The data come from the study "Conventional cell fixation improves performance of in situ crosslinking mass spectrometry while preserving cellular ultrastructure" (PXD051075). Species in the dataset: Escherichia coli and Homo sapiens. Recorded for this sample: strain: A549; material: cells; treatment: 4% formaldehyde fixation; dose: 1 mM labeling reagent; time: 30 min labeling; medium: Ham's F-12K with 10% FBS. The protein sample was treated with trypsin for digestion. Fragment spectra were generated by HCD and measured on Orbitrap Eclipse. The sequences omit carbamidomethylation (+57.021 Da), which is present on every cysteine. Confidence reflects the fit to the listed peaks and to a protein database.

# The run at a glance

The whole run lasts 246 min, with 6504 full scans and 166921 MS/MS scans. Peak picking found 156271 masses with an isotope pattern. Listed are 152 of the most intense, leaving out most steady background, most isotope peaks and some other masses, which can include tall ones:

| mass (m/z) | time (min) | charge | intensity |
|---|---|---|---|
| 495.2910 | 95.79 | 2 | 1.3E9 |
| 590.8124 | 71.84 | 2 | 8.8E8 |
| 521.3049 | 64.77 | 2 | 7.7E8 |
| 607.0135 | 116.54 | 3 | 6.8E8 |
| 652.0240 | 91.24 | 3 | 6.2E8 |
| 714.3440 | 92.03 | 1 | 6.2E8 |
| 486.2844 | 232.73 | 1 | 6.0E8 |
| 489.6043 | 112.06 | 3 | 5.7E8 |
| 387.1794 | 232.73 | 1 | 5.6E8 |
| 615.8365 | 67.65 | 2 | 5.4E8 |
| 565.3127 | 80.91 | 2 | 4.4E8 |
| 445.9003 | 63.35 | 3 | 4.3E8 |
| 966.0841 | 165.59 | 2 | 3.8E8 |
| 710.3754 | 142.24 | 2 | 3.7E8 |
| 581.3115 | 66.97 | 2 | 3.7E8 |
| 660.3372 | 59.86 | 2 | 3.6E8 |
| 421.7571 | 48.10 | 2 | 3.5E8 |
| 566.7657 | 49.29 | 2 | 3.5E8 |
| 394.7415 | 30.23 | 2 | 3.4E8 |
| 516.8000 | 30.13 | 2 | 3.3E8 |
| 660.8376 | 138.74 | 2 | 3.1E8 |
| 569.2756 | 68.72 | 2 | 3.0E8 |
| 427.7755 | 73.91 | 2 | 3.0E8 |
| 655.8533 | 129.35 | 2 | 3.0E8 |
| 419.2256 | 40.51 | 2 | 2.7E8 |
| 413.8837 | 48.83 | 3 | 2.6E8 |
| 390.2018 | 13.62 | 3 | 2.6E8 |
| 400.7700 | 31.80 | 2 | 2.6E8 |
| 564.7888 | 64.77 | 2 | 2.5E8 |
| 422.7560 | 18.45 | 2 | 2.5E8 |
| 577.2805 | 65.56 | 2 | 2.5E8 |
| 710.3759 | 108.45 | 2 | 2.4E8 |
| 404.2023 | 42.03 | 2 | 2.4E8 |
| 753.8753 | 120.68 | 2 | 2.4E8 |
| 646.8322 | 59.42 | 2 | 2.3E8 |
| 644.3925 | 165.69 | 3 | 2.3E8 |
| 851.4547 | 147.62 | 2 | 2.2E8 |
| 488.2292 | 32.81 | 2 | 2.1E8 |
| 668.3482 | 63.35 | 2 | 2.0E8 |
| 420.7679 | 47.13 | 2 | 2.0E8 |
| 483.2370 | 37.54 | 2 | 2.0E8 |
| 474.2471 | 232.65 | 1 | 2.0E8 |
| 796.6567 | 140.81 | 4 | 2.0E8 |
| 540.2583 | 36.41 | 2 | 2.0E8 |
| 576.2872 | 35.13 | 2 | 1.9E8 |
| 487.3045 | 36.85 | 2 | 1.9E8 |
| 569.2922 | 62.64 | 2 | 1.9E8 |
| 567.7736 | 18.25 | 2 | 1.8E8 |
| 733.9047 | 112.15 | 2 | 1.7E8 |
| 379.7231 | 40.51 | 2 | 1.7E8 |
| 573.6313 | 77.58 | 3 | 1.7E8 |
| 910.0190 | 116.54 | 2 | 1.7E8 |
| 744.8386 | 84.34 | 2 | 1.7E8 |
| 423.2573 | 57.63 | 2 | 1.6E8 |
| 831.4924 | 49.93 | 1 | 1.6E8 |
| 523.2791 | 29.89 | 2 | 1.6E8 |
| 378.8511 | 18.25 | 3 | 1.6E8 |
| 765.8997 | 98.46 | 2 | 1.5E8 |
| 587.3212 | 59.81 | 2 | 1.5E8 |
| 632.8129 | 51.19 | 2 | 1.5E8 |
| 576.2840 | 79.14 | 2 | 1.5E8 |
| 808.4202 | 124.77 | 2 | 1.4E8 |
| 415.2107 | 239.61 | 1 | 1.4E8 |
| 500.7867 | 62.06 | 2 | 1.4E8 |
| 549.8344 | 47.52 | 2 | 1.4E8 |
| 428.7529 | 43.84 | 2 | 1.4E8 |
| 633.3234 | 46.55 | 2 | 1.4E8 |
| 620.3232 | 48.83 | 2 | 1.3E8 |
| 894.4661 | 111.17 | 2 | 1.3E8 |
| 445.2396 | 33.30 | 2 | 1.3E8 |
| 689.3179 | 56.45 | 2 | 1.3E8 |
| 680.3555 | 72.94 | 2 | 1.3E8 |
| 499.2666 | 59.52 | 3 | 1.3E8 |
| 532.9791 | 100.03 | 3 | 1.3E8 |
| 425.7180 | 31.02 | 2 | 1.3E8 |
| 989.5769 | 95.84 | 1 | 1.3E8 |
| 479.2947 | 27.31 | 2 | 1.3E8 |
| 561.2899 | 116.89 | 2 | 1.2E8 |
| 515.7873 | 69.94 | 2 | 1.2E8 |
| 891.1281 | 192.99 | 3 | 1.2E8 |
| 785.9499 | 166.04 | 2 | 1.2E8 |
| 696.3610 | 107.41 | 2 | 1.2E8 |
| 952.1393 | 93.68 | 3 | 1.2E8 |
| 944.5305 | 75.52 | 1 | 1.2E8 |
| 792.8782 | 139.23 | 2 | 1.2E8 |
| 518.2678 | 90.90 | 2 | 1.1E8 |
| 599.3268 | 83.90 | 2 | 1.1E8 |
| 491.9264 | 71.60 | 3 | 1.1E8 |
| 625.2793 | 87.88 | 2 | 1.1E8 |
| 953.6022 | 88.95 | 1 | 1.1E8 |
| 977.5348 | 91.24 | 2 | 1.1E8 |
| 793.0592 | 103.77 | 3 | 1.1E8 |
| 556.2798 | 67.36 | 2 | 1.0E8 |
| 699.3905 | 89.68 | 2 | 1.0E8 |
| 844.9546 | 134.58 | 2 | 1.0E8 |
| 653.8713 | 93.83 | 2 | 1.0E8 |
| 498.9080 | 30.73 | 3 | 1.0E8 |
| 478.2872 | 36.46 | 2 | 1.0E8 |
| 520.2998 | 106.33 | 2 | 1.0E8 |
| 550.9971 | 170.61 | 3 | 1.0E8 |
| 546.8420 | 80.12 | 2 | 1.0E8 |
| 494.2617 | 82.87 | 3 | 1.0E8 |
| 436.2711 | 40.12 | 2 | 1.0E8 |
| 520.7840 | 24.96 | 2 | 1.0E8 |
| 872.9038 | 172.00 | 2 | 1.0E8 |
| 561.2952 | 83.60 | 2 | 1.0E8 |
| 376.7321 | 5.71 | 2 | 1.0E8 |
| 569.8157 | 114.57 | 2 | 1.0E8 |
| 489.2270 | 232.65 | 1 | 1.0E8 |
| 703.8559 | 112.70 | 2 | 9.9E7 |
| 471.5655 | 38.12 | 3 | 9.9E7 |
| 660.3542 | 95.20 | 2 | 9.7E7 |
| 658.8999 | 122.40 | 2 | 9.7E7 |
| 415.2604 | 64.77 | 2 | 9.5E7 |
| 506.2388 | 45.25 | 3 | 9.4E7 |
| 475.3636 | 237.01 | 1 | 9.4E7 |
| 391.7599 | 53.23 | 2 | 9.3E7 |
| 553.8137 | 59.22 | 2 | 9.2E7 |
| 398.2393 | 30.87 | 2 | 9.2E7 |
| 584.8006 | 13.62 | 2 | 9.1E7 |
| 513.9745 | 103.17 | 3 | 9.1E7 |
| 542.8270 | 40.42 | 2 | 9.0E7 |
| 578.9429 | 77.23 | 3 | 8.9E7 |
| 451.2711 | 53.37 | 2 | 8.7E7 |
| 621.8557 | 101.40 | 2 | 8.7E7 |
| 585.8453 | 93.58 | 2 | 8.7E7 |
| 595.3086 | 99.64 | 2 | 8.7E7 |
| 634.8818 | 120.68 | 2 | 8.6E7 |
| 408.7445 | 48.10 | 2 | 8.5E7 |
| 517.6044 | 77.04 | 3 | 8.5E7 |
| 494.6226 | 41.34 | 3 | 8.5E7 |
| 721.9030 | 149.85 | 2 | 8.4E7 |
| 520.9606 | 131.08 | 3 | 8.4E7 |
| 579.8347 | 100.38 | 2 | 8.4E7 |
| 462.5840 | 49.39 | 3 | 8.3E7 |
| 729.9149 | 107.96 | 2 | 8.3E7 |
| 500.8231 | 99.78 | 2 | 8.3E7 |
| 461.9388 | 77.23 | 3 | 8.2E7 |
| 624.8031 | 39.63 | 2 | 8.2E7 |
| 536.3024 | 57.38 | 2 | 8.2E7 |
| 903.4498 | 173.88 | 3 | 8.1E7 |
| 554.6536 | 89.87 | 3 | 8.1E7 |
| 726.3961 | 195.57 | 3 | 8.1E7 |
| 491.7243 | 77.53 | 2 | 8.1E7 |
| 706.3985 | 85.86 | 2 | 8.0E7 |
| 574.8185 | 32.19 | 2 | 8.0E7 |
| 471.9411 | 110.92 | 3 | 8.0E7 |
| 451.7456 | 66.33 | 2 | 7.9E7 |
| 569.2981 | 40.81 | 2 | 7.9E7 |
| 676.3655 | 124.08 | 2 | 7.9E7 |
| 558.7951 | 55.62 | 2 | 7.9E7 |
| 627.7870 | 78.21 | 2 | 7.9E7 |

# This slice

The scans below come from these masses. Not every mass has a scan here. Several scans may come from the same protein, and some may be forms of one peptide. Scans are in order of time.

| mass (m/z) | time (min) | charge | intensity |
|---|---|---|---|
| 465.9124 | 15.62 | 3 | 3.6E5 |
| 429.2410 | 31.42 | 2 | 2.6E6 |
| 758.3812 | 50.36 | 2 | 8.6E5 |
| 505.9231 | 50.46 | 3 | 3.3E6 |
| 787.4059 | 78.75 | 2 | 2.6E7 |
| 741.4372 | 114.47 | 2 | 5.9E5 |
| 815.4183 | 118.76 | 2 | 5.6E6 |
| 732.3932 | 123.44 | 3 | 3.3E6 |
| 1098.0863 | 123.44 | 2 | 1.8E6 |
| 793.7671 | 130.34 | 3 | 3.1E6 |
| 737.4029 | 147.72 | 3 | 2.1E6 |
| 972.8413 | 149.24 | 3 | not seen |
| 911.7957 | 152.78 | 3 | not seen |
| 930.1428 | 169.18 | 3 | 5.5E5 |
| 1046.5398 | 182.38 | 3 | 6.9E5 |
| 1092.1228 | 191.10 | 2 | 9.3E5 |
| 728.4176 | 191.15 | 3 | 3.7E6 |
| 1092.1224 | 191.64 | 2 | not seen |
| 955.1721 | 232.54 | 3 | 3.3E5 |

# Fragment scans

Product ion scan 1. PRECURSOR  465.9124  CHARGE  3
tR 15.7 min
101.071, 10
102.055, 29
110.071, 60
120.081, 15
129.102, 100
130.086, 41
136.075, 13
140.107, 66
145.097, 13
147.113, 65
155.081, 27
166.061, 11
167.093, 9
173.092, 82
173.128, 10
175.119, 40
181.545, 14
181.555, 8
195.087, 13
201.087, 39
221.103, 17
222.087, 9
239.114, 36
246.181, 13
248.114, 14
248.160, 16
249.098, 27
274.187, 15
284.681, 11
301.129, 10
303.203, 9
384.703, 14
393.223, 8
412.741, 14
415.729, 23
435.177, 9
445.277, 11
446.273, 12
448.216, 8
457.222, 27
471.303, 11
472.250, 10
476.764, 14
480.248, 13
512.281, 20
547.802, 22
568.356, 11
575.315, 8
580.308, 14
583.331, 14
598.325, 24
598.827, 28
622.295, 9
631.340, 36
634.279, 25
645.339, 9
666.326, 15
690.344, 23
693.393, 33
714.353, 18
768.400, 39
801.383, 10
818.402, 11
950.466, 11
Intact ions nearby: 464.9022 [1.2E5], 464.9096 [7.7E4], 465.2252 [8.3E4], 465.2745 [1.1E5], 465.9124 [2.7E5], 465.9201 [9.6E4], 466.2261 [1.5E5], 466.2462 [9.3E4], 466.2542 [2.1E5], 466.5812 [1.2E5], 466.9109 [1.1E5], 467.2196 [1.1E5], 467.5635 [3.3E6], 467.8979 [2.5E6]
Interpreted peaks: y1 at 147.113, y2 at 246.181, y4 at 445.277, y6 at 631.340, y7 at 768.400, y7++ at 384.703, y8++ at 476.764, y9++ at 512.281, y10++ at 547.802, y11++ at 598.325, b2 at 201.087, y1-H2O at 129.102, y1-NH3 at 130.086, a2 at 173.092, internal-AK(+56.03)H at 393.223, Q immonium at 101.071, E immonium at 102.055, H immonium at 110.071, y11++ 13C at 598.827
Putative peptide: AETAAK(+56.03)HGEAQVK
Match confidence: very likely
Other candidates: none found

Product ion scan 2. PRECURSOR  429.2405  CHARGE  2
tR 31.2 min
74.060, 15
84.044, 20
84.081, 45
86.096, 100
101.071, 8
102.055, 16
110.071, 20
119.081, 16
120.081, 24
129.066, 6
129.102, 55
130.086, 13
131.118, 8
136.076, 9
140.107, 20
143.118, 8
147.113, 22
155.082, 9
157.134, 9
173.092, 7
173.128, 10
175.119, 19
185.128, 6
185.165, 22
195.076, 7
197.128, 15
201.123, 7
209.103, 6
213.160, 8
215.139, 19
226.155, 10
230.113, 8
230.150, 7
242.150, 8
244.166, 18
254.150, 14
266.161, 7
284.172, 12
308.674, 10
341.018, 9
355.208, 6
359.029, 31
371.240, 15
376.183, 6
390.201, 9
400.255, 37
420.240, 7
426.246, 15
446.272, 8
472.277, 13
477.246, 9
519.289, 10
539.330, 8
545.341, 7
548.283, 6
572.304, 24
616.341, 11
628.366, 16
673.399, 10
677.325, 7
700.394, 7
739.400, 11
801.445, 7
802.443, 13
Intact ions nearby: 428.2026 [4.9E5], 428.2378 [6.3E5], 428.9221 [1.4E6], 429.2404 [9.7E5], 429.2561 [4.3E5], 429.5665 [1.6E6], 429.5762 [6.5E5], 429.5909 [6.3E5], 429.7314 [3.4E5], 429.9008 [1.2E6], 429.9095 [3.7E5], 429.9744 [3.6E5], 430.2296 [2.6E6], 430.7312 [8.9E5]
Interpreted peaks: y1 at 147.113, y4 at 400.255, y6 at 628.366, b2 at 230.113, y1-H2O at 129.102, y1-NH3 at 130.086, y7-NH3 at 739.400, a1 at 74.060, precursor-H2O++ at 420.240, internal-PGV at 254.150, Q-NH3 immonium at 84.044, K-NH3 immonium at 84.081, L/I immonium at 86.096, Q immonium at 101.071
Putative peptide: TQDLPGVK
Match confidence: very likely
Other candidates: none found
Probable co-eluting peptide: KSNFAEALAAHK, 3+, precursor 429.57. Ions: y2 at 284.172, y3 at 355.208, y4 at 426.246, b4 at 477.246, y5 at 539.330, b5 at 548.283, b6 at 677.325

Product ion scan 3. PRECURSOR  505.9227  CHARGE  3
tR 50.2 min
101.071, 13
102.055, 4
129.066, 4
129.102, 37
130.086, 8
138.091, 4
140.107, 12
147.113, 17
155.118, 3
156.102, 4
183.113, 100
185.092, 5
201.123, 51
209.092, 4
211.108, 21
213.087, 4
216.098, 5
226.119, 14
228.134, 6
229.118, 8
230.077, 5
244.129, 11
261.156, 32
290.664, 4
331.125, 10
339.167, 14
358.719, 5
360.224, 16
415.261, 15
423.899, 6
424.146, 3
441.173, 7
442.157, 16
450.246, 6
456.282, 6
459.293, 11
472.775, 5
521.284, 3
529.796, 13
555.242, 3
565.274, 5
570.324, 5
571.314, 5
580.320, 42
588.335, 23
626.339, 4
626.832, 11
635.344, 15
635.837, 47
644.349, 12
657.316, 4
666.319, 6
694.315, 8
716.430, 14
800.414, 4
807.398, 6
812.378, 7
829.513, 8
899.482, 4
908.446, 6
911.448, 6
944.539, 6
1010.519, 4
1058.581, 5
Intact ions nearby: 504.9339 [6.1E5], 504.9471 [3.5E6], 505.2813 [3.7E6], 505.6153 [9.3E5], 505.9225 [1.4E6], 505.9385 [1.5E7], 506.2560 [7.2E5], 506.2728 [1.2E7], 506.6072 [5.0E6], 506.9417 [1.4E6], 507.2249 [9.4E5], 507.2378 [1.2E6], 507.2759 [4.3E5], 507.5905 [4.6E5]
Interpreted peaks: y3 at 450.246, y4 at 565.274, y5 at 694.315, y6 at 807.398, y7 at 908.446, y11++ at 666.319, y11-H2O++ at 657.316, Q immonium at 101.071, E immonium at 102.055
Putative peptide: K(+56.03)GQTHTLEDFQR
Match confidence: long shot
Other candidates: none found

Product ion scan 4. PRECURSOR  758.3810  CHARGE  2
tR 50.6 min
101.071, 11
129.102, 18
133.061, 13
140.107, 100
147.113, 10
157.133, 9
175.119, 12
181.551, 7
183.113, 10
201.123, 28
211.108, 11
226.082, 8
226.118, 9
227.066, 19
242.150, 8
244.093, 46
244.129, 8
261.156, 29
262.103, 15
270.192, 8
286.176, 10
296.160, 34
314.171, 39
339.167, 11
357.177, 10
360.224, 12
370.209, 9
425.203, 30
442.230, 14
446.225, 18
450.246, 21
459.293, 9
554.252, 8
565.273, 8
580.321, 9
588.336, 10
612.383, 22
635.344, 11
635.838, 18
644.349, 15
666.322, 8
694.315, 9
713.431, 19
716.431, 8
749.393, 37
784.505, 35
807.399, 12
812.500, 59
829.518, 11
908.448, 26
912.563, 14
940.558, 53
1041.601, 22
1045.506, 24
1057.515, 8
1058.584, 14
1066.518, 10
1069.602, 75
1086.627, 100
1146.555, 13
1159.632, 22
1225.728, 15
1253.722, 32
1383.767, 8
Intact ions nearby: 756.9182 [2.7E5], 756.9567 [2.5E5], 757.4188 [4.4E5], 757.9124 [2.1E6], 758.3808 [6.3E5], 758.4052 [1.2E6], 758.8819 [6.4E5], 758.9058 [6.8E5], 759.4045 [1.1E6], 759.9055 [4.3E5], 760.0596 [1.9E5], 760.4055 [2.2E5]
Interpreted peaks: y1 at 175.119, y3 at 450.246, y4 at 565.273, y5 at 694.315, y6 at 807.399, y7 at 908.448, y8 at 1045.506, y9 at 1146.555, y11++ at 666.322, b2 at 242.150, b3 at 370.209, b9 at 1066.518, a1 at 157.133, Q immonium at 101.071
Putative peptide: K(+56.03)GQTHTLEDFQR
Match confidence: toss-up
Other candidates: none found

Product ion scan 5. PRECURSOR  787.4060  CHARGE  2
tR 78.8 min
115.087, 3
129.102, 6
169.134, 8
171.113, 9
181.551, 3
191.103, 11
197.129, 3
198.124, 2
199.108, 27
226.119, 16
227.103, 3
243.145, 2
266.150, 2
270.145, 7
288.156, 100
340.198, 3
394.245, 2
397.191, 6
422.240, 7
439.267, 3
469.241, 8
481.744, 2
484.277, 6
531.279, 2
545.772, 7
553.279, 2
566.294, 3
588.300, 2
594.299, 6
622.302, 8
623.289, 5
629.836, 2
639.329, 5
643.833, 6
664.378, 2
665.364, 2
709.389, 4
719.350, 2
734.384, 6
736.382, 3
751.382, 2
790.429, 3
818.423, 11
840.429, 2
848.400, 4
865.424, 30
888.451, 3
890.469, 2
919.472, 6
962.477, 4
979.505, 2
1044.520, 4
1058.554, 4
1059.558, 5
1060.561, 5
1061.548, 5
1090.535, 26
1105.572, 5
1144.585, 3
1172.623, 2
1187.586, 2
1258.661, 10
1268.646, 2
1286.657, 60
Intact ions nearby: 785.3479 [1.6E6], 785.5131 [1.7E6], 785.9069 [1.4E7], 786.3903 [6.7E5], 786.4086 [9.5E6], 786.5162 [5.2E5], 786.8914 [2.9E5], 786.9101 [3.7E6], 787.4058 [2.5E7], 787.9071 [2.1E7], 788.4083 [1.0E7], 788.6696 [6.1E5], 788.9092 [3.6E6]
Interpreted peaks: y2 at 191.103, y3 at 288.156, y5 at 484.277, y7 at 709.389, y8 at 840.429, y11 at 1105.572, b3 at 243.145, b4 at 340.198, b5 at 469.241, b6 at 566.294, b8 at 734.384, b9 at 865.424, b10 at 962.477, b10++ at 481.744, b11 at 1090.535, b11++ at 545.772, b12 at 1187.586, b12++ at 594.299, b13 at 1286.657, b13++ at 643.833, y3-H2O at 270.145, b3-NH3 at 226.119, b9-NH3 at 848.400, b13-H2O at 1268.646, a13 at 1258.661, internal-PV-CO at 169.134, internal-PT-CO at 171.113, internal-PV at 197.129, internal-PT at 199.108, internal-PE at 227.103, internal-PPA at 266.150, internal-PPAM at 397.191, internal-PQPV at 422.240, internal-PPAMPQ at 622.302, internal-PEPPAM at 623.289
Putative peptide: GGKPEPPAMPQPVPTA
Match confidence: near certain
Other candidates: none found

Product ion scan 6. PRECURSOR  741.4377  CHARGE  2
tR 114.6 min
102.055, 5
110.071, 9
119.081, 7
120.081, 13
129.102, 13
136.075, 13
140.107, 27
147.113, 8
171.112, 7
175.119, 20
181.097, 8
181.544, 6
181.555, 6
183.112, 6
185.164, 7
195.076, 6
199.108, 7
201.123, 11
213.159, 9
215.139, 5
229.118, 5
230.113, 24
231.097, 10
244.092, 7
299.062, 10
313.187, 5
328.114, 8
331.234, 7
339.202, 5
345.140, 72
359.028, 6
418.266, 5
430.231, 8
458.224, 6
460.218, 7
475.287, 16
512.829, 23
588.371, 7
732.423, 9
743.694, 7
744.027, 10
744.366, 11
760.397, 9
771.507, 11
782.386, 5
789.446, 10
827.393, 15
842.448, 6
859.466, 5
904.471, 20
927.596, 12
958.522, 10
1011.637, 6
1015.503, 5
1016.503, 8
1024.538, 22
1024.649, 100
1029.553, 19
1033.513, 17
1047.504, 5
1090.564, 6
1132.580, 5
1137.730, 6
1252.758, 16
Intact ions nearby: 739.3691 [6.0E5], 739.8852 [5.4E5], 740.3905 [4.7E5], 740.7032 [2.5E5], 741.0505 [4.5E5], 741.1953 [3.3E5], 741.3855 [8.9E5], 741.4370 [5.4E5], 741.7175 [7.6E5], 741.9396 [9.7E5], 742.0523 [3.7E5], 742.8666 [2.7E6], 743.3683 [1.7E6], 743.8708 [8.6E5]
Compared with scan 2, the neutral mass is about 624.39 Da heavier. Recurring here: scan 2's b2. Shifted by that mass: that scan's y1 to 771.507 (y6 here), y4 to 1024.649 (y9 here), y6 to 1252.758 (y11 here).
Interpreted peaks: y1 at 175.119, y6 at 771.507, y8 at 927.596, y9 at 1024.649, y9++ at 512.829, y10 at 1137.730, y11 at 1252.758, b2 at 230.113, b3 at 345.140, b4 at 458.224, b3-NH3 at 328.114, a4 at 430.231
Putative peptide: TQDLPGVK(+56.03)LTVVR
Match confidence: likely
Other candidates: none found

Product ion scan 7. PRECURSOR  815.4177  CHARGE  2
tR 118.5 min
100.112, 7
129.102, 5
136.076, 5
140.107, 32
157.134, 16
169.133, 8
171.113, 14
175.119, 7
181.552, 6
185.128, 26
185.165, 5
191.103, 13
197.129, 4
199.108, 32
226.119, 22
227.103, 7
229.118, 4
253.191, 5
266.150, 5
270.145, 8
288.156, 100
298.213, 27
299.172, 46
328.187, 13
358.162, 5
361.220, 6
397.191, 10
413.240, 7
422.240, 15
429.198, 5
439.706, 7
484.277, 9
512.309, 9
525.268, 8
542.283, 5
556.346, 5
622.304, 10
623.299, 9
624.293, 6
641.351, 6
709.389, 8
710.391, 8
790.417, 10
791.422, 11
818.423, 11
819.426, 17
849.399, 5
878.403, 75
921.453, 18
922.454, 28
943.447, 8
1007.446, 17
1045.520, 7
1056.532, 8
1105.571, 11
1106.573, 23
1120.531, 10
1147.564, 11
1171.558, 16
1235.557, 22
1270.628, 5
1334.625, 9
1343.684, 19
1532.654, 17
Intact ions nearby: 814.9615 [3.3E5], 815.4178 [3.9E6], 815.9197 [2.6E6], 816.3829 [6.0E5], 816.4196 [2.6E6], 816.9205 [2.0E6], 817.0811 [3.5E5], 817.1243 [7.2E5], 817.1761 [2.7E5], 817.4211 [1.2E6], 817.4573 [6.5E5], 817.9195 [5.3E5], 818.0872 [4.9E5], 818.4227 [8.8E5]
Against scan 5, the neutral mass is about 56.02 Da heavier. Recurring here: that scan's y2, y3, y5, y7 and y11. Shifted by that mass: that scan's b3 to 299.172, b5 to 525.268, b8 to 790.417, b9 to 921.453.
Interpreted peaks: y2 at 191.103, y3 at 288.156, y5 at 484.277, y7 at 709.389, y11 at 1105.571, b3 at 299.172, b5 at 525.268, b8 at 790.417, b9 at 921.453, y3-H2O at 270.145, internal-PPA at 266.150, internal-PPAM at 397.191, internal-PQPV at 422.240, internal-PPAMPQ at 622.304
Putative peptide: GGK(+56.03)PEPPAMPQPVPTA
Match confidence: very likely
Other candidates: none found

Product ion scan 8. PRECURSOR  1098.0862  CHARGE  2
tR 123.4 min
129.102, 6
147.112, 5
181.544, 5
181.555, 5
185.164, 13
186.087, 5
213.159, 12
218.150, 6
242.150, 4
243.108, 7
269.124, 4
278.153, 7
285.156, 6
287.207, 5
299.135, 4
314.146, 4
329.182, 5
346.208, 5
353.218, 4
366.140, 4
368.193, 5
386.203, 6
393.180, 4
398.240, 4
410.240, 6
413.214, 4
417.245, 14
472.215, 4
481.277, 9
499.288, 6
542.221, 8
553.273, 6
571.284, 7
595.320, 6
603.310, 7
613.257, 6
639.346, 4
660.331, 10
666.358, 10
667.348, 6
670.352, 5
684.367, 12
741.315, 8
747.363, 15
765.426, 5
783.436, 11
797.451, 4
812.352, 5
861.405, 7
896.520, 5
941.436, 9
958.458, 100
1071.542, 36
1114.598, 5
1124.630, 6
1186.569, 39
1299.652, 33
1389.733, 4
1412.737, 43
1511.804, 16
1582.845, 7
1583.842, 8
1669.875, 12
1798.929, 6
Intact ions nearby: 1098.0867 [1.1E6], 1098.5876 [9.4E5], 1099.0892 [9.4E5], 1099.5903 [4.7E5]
Interpreted peaks: y1 at 147.112, y2 at 218.150, y3 at 346.208, y4 at 417.245, y6 at 603.310, y7 at 660.331, y8 at 747.363, y9 at 861.405, y10 at 958.458, y11 at 1071.542, y12 at 1186.569, y13 at 1299.652, y14 at 1412.737, y15 at 1511.804, y16 at 1582.845, y17 at 1669.875, b2 at 213.159, b4 at 398.240, b8 at 684.367, b9 at 783.436, b10 at 896.520, b12 at 1124.630, y1-H2O at 129.102, y3-NH3 at 329.182, y10-NH3 at 941.436, b7-H2O at 595.320, b8-H2O at 666.358, b9-H2O at 765.426, a2 at 185.164, internal-GQ at 186.087, internal-GQG at 243.108, internal-VGQ at 285.156, internal-PNS at 299.135, internal-GQGA at 314.146, internal-PNSGGE at 542.221, y16 13C at 1583.842
Putative peptide: LVGQGASAVLLDLPNSGGEAQAK
Match confidence: near certain
Other candidates: none found

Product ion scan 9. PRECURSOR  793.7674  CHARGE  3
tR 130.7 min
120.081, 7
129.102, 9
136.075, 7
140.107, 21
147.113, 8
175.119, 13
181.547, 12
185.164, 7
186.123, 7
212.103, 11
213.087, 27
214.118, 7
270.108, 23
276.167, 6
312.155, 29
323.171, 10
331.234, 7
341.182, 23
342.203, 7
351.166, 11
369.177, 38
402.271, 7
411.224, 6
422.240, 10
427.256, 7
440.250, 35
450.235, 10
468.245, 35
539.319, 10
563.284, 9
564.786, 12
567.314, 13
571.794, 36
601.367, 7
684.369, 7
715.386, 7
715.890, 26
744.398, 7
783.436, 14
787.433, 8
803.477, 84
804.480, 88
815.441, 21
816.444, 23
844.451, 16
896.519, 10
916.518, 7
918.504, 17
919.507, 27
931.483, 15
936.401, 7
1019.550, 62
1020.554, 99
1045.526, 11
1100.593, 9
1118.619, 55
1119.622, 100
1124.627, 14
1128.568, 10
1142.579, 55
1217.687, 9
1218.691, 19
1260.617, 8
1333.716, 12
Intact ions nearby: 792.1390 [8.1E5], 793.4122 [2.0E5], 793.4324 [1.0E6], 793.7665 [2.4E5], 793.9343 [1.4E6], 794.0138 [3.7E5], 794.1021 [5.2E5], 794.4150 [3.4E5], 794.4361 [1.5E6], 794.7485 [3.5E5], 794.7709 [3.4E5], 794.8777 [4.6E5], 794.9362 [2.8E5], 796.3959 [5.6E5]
Compared with scan 8, this peptide measures about 184.12 Da heavier. The peaks in common include that scan's b8, b9, b10, b12 and y1. Moved by the same mass: that scan's y2 to 402.271 (y3 here), y4 to 601.367 (y5 here), y6 to 787.433 (y7 here), y7 to 844.451 (y8 here), y8 to 931.483 (y9 here).
Interpreted peaks: y1 at 147.113, y2 at 331.234, y3 at 402.271, y5 at 601.367, y7 at 787.433, y8 at 844.451, y9 at 931.483, y10 at 1045.526, y11 at 1142.579, y11++ at 571.794, b8 at 684.369, b9 at 783.436, b10 at 896.519, b12 at 1124.627, y1-H2O at 129.102, y11-NH3++ at 563.284, y18-H2O++ at 918.504, a2 at 185.164
Putative peptide: LVGQGASAVLLDLPNSGGEAQAK(+56.03)K
Match confidence: very likely
Other candidates: none found

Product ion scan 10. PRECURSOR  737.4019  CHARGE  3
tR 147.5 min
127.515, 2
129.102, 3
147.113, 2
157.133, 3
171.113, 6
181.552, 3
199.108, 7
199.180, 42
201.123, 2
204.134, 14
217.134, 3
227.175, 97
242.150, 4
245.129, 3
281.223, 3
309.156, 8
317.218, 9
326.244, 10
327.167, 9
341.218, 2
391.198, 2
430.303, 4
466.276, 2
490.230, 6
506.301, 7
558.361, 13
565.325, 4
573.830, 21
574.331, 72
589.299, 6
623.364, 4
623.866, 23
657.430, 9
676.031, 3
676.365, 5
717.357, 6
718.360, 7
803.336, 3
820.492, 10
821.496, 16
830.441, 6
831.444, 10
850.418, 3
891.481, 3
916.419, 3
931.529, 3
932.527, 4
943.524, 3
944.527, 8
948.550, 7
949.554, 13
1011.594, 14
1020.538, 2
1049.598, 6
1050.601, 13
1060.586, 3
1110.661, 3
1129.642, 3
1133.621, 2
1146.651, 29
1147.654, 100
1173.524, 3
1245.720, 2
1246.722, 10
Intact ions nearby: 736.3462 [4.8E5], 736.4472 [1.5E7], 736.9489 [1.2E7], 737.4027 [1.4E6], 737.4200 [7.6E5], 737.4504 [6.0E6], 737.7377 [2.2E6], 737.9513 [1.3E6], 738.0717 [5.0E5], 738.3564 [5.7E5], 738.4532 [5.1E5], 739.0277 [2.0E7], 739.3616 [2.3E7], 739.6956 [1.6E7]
Interpreted peaks: y8 at 1011.594, y8++ at 506.301, y9 at 1110.661, y14++ at 891.481, y16+++ at 676.031, a2 at 157.133, y16+++ 13C at 676.365
Putative peptide: ALPFWNEEIVPQIKEGK(+56.03)R
Match confidence: long shot
Other candidates: VFIQSFNLQRHERTHLGK (long shot); ALPFWNEEIVPQIK(+56.03)EGKR (long shot)

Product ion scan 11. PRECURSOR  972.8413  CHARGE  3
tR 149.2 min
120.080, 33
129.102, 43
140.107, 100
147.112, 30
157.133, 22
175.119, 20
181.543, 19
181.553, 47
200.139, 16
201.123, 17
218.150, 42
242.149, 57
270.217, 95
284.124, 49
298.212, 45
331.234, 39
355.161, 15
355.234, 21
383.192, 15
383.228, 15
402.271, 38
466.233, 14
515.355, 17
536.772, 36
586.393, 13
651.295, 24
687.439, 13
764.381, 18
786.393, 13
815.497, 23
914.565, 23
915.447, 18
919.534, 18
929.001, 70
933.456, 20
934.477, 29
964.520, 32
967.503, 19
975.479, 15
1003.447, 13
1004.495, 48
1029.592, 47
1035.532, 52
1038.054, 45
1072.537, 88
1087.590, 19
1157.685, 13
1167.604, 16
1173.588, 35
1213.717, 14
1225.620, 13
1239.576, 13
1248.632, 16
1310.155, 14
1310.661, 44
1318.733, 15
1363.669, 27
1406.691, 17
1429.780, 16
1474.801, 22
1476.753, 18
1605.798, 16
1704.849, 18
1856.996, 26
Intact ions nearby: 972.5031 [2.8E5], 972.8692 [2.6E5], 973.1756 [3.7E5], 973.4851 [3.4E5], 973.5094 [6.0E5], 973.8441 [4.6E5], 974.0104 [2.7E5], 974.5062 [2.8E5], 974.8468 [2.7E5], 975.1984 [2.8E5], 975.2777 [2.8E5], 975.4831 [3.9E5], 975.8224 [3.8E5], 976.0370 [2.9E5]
Interpreted peaks: y1 at 147.112, y2 at 218.150, y3 at 331.234, y4 at 402.271, y5 at 515.355, y6 at 586.393, y7 at 687.439, y8 at 815.497, y9 at 914.565, y10 at 1029.592, y11 at 1157.685, y14 at 1474.801, y18 at 1856.996, y18++ at 929.001, y19++ at 964.520, y20++ at 1038.054, y21++ at 1087.590, y22++ at 1167.604, y25++ at 1310.155, b2 at 298.212, b3 at 355.234, y1-H2O at 129.102, y2-H2O at 200.139, y2-NH3 at 201.123, a1 at 157.133, a2 at 270.217, internal-PAD at 284.124, internal-APAD at 355.161, internal-PADV at 383.192, F immonium at 120.080
Putative peptide: K(+56.03)LGNNCVFAPADVTSEKDVQTALALAK
Match confidence: very likely
Other candidates: none found

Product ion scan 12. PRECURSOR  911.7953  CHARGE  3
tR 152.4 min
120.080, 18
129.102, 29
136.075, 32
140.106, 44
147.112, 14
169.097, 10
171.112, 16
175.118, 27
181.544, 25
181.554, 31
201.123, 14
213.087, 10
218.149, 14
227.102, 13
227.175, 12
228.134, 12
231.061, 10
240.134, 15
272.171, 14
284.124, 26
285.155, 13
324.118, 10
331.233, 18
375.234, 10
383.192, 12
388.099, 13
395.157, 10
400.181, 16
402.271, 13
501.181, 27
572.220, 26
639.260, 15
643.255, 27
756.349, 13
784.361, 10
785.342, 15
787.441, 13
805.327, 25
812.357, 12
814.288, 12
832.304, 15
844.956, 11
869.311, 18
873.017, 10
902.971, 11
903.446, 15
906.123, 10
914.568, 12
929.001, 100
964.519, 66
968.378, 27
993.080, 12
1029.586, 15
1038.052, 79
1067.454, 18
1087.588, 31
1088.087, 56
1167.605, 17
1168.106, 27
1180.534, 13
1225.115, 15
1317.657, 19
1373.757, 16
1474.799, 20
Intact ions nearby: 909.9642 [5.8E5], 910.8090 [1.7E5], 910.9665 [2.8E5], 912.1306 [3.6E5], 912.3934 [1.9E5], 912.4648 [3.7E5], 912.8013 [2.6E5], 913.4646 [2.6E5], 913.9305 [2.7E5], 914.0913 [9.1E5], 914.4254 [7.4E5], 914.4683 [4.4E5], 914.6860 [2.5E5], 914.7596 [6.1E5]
Relative to scan 11, the neutral mass is about 183.14 Da lighter. Recurring here: that scan's y9, y10, y14, y18++, y19++, y20++, y21++ and y22++.
Interpreted peaks: y1 at 147.112, y2 at 218.149, y3 at 331.233, y4 at 402.271, y9 at 914.568, y10 at 1029.586, y13 at 1373.757, y14 at 1474.799, y15++ at 787.441, y16++ at 844.956, y18++ at 929.001, y19++ at 964.519, y20++ at 1038.052, y21++ at 1087.588, y22++ at 1167.605, y23++ at 1225.115, b2 at 171.112, b3 at 285.155, b4 at 400.181, y1-H2O at 129.102, y2-NH3 at 201.123, precursor-NH3+++ at 906.123, internal-AP at 169.097, internal-VQ at 228.134, internal-APA at 240.134, internal-PAD at 284.124, internal-PADV at 383.192, F immonium at 120.080, y21++ 13C at 1088.087, y22++ 13C at 1168.106
Putative peptide: LGNN(+0.98)CVFAPADVTSEKDVQTALALAK
Match confidence: near certain
Other candidates: none found

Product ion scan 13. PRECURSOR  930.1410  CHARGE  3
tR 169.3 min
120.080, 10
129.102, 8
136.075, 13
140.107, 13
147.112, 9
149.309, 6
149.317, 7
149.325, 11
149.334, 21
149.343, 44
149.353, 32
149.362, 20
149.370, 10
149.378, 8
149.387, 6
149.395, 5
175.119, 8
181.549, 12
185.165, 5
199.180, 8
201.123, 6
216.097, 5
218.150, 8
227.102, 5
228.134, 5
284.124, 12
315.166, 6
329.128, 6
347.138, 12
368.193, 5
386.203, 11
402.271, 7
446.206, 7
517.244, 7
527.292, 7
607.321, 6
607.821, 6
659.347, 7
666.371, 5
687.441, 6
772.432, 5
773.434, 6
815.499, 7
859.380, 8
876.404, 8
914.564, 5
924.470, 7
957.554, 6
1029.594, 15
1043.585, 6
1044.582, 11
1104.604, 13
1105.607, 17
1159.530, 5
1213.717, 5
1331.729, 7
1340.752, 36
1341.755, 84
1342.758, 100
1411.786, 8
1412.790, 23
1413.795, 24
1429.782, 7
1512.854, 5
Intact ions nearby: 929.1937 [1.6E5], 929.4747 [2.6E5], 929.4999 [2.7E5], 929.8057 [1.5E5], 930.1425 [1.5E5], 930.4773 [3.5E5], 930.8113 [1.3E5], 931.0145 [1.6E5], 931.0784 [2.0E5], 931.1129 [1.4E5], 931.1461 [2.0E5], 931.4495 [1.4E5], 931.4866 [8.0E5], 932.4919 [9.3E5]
Interpreted peaks: y1 at 147.112, y2 at 218.150, y4 at 402.271, y7 at 687.441, y8 at 815.499, y9 at 914.564, y10 at 1029.594, y11 at 1213.717, y12 at 1342.758, y13 at 1429.782, b8 at 876.404, b11 at 1159.530, y1-H2O at 129.102, y2-NH3 at 201.123, y13-H2O at 1411.786, b8-NH3 at 859.380, precursor-NH3+++ at 924.470, internal-PAD at 284.124, F immonium at 120.080
Putative peptide: LGNNCVFAPADVTSEK(+56.03)DVQTALALAK
Match confidence: toss-up
Other candidates: none found

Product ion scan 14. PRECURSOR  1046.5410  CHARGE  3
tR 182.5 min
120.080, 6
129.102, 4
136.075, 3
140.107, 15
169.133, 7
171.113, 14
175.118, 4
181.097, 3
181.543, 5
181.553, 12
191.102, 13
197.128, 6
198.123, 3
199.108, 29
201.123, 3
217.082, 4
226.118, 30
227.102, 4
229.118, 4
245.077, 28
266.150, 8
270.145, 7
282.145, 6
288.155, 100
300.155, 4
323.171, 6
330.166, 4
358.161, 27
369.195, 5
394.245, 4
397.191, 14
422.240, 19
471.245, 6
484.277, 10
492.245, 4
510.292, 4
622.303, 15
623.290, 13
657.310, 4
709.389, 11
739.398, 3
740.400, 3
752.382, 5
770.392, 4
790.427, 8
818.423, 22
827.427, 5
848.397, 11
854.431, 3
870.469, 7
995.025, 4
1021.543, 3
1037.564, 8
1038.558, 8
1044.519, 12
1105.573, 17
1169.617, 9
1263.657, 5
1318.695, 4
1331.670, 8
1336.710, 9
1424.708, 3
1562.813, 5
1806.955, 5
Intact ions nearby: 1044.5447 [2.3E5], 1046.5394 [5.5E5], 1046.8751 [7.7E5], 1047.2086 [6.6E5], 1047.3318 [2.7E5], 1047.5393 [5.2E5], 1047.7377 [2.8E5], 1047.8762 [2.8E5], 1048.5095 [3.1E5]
Interpreted peaks: none made
Putative peptide: unidentified

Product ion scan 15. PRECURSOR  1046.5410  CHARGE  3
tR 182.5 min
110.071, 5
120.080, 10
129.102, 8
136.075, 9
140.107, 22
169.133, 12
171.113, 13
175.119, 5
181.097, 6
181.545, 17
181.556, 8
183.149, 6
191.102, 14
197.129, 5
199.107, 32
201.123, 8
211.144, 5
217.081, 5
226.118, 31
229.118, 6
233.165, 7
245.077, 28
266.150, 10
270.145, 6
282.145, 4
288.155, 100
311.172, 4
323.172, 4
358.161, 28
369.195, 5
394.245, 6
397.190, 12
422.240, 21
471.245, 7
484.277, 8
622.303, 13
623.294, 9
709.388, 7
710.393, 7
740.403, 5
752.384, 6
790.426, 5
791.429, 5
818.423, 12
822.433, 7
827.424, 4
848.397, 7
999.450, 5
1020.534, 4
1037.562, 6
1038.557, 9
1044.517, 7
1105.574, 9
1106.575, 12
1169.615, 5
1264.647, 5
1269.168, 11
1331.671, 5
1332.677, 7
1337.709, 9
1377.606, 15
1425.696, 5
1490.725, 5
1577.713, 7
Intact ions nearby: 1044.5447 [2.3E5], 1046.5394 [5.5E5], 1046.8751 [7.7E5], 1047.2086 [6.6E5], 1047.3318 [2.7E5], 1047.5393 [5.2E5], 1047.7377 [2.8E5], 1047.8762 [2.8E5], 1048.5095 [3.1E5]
Interpreted peaks: none made
Putative peptide: unidentified

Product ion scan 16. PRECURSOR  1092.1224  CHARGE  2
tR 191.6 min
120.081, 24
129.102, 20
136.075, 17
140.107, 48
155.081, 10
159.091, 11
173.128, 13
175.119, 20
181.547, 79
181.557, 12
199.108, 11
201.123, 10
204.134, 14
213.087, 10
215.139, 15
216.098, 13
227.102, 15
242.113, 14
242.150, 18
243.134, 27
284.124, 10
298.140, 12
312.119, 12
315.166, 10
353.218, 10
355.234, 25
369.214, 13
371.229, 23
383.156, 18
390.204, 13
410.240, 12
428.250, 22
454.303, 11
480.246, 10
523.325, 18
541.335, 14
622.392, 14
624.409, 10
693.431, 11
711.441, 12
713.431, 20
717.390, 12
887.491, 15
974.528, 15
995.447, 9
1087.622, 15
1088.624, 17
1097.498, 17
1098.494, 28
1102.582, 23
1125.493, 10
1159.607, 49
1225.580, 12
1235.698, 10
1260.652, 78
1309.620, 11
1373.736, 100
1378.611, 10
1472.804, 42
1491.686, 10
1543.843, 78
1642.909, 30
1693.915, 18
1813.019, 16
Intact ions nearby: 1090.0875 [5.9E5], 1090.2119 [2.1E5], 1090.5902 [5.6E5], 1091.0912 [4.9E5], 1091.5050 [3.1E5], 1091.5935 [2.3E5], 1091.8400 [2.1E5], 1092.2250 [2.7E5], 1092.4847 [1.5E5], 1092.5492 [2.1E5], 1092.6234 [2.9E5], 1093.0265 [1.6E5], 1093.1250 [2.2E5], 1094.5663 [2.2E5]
Interpreted peaks: y1 at 175.119, y7 at 717.390, y9 at 887.491, y10 at 974.528, y12 at 1102.582, y13 at 1159.607, y14 at 1260.652, y15 at 1373.736, y16 at 1472.804, y17 at 1543.843, y18 at 1642.909, y20 at 1813.019, b3 at 371.229, b4 at 428.250, b5 at 541.335, b7 at 711.441, b3-H2O at 353.218, b4-H2O at 410.240, b5-H2O at 523.325, b6-H2O at 622.392, b7-H2O at 693.431, internal-IT at 215.139, internal-TGG at 216.098, internal-K(+56.03)G at 242.150, internal-SGLG at 315.166, internal-K(+56.03)GL at 355.234, internal-VK(+56.03)GL at 454.303
Putative peptide: SVK(+56.03)GLVAVITGGASGLGLATAER
Match confidence: very likely
Other candidates: none found

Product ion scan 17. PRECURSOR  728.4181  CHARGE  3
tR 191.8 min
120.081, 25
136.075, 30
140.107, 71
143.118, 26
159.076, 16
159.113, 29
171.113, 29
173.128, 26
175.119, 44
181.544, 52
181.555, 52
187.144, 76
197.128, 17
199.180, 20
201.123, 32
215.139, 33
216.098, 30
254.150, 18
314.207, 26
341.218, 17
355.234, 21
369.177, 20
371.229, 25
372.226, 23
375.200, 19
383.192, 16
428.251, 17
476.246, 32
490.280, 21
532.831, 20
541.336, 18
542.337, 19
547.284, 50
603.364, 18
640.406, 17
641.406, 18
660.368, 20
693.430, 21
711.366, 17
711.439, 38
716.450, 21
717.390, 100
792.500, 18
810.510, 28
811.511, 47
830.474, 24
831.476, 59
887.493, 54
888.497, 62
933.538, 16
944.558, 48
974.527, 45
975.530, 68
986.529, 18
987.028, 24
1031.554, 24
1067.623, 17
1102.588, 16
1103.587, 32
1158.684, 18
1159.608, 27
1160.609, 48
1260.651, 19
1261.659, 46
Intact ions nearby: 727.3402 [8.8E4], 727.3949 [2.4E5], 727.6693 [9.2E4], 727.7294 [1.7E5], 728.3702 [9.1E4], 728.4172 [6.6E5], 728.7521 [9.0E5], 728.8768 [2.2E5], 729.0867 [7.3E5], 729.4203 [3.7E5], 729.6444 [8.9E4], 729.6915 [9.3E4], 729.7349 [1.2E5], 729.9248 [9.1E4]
Same neutral mass as scan 16, in a different charge state and at about the same time. Recurring here: that scan's b7, y1, y7, y9, y10, y12, y13 and y14.
Interpreted peaks: y1 at 175.119, y3 at 375.200, y4 at 476.246, y5 at 547.284, y6 at 660.368, y7 at 717.390, y8 at 830.474, y9 at 887.493, y10 at 974.527, y12 at 1102.588, y13 at 1159.608, y14 at 1260.651, b3 at 371.229, b4 at 428.251, b5 at 541.336, b6 at 640.406, b7 at 711.439, b8 at 810.510, b7-H2O at 693.430, b8-H2O at 792.500, a2 at 159.113, internal-TGG at 216.098, internal-VIT at 314.207, internal-VK(+56.03)G at 341.218, internal-K(+56.03)GL at 355.234, y9 13C at 888.497
Putative peptide: SVK(+56.03)GLVAVITGGASGLGLATAER
Match confidence: very likely
Other candidates: none found

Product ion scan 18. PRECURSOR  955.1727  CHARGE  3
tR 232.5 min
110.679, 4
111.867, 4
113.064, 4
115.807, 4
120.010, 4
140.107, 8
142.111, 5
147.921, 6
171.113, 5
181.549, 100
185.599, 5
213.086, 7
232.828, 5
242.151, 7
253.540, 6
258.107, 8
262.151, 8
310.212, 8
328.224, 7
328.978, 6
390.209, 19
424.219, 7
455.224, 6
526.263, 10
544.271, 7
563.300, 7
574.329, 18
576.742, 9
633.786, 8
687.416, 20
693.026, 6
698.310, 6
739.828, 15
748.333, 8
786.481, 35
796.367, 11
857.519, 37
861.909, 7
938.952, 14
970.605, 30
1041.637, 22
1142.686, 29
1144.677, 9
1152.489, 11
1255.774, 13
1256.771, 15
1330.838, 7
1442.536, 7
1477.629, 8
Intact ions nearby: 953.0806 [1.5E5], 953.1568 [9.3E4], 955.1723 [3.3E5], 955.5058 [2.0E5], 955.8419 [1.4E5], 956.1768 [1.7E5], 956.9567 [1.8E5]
Interpreted peaks: y2 at 262.151, y3 at 390.209, y4 at 574.329, y5 at 687.416, y6 at 786.481, y7 at 857.519, y8 at 970.605, y9 at 1041.637, y10 at 1142.686, y11 at 1255.774, b2 at 171.113, b7 at 544.271, b13 at 1152.489, b6-H2O at 455.224, b7-H2O at 526.263, b9-H2O at 698.310, b16-H2O at 1477.629, internal-TLL-H2O at 310.212, internal-TLL at 328.224, y11 13C at 1256.771
Putative peptide: AVSGASAGDYSDAIETLLTAIAVIK(+56.03)QSR
Match confidence: toss-up
Other candidates: none found

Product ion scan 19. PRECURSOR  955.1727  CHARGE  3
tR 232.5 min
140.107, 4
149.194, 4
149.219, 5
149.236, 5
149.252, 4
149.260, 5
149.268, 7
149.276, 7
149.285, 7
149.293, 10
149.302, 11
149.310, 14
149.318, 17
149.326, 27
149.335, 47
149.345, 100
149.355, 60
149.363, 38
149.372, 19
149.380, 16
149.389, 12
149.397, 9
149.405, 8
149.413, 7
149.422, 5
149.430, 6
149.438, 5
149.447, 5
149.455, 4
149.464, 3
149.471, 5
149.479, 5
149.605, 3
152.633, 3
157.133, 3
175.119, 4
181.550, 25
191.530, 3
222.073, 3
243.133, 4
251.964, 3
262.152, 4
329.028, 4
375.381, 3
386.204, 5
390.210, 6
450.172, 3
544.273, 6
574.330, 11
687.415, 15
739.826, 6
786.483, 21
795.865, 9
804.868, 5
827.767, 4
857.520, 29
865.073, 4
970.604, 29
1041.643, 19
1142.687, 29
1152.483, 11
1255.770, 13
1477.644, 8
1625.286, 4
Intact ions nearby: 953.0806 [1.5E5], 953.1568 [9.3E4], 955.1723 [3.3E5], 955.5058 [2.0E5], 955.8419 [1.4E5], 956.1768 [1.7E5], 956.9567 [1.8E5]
Interpreted peaks: y1 at 175.119, y2 at 262.152, y3 at 390.210, y4 at 574.330, y5 at 687.415, y6 at 786.483, y7 at 857.520, y8 at 970.604, y9 at 1041.643, y10 at 1142.687, y11 at 1255.770, b5 at 386.204, b7 at 544.273, b13 at 1152.483, b16-H2O at 1477.644
Putative peptide: AVSGASAGDYSDAIETLLTAIAVIK(+56.03)QSR
Match confidence: very likely
Other candidates: none found

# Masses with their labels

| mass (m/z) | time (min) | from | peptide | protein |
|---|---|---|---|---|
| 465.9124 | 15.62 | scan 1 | AETAAK(+56.03)HGEAQVK | PGAM1 (or a close relative) |
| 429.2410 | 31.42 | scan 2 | TQDLPGVK | MRPS12 |
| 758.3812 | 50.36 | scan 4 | K(+56.03)GQTHTLEDFQR (only a guess) | HSD17B10, if the peptide is right |
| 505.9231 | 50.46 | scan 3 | K(+56.03)GQTHTLEDFQR (only a guess) | HSD17B10, if the peptide is right |
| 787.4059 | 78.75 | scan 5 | GGKPEPPAMPQPVPTA | RPS3 |
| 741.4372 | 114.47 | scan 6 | TQDLPGVK(+56.03)LTVVR (uncertain) | MRPS12, if the peptide is right |
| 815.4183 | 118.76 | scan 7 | GGK(+56.03)PEPPAMPQPVPTA | RPS3 |
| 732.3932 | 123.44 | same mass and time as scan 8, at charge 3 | LVGQGASAVLLDLPNSGGEAQAK | HSD17B10 |
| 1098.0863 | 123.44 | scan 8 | LVGQGASAVLLDLPNSGGEAQAK | HSD17B10 |
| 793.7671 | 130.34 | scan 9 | LVGQGASAVLLDLPNSGGEAQAK(+56.03)K | HSD17B10 |
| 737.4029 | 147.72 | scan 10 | ALPFWNEEIVPQIKEGK(+56.03)R (only a guess) | PGAM1 (or a close relative), if the peptide is right |
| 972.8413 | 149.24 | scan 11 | K(+56.03)LGNNCVFAPADVTSEKDVQTALALAK | HSD17B10 |
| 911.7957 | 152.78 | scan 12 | LGNN(+0.98)CVFAPADVTSEKDVQTALALAK | HSD17B10 |
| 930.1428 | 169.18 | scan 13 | LGNNCVFAPADVTSEK(+56.03)DVQTALALAK (only a guess) | HSD17B10, if the peptide is right |
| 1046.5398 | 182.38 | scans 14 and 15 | not assigned | - |
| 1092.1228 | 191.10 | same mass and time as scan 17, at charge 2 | SVK(+56.03)GLVAVITGGASGLGLATAER | HSD17B10 |
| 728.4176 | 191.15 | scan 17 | SVK(+56.03)GLVAVITGGASGLGLATAER | HSD17B10 |
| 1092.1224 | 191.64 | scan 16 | SVK(+56.03)GLVAVITGGASGLGLATAER | HSD17B10 |
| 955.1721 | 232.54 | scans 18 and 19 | AVSGASAGDYSDAIETLLTAIAVIK(+56.03)QSR | CPSF7 |

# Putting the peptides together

- Scans 8, 9, 11, 12, 16 and 17: 5 peptides of 3-hydroxyacyl-CoA dehydrogenase type-2 (HSD17B10, Q99714). These scans cover residues 7-79 of its 261 residues. Scans 3, 4 and 13 may belong here too.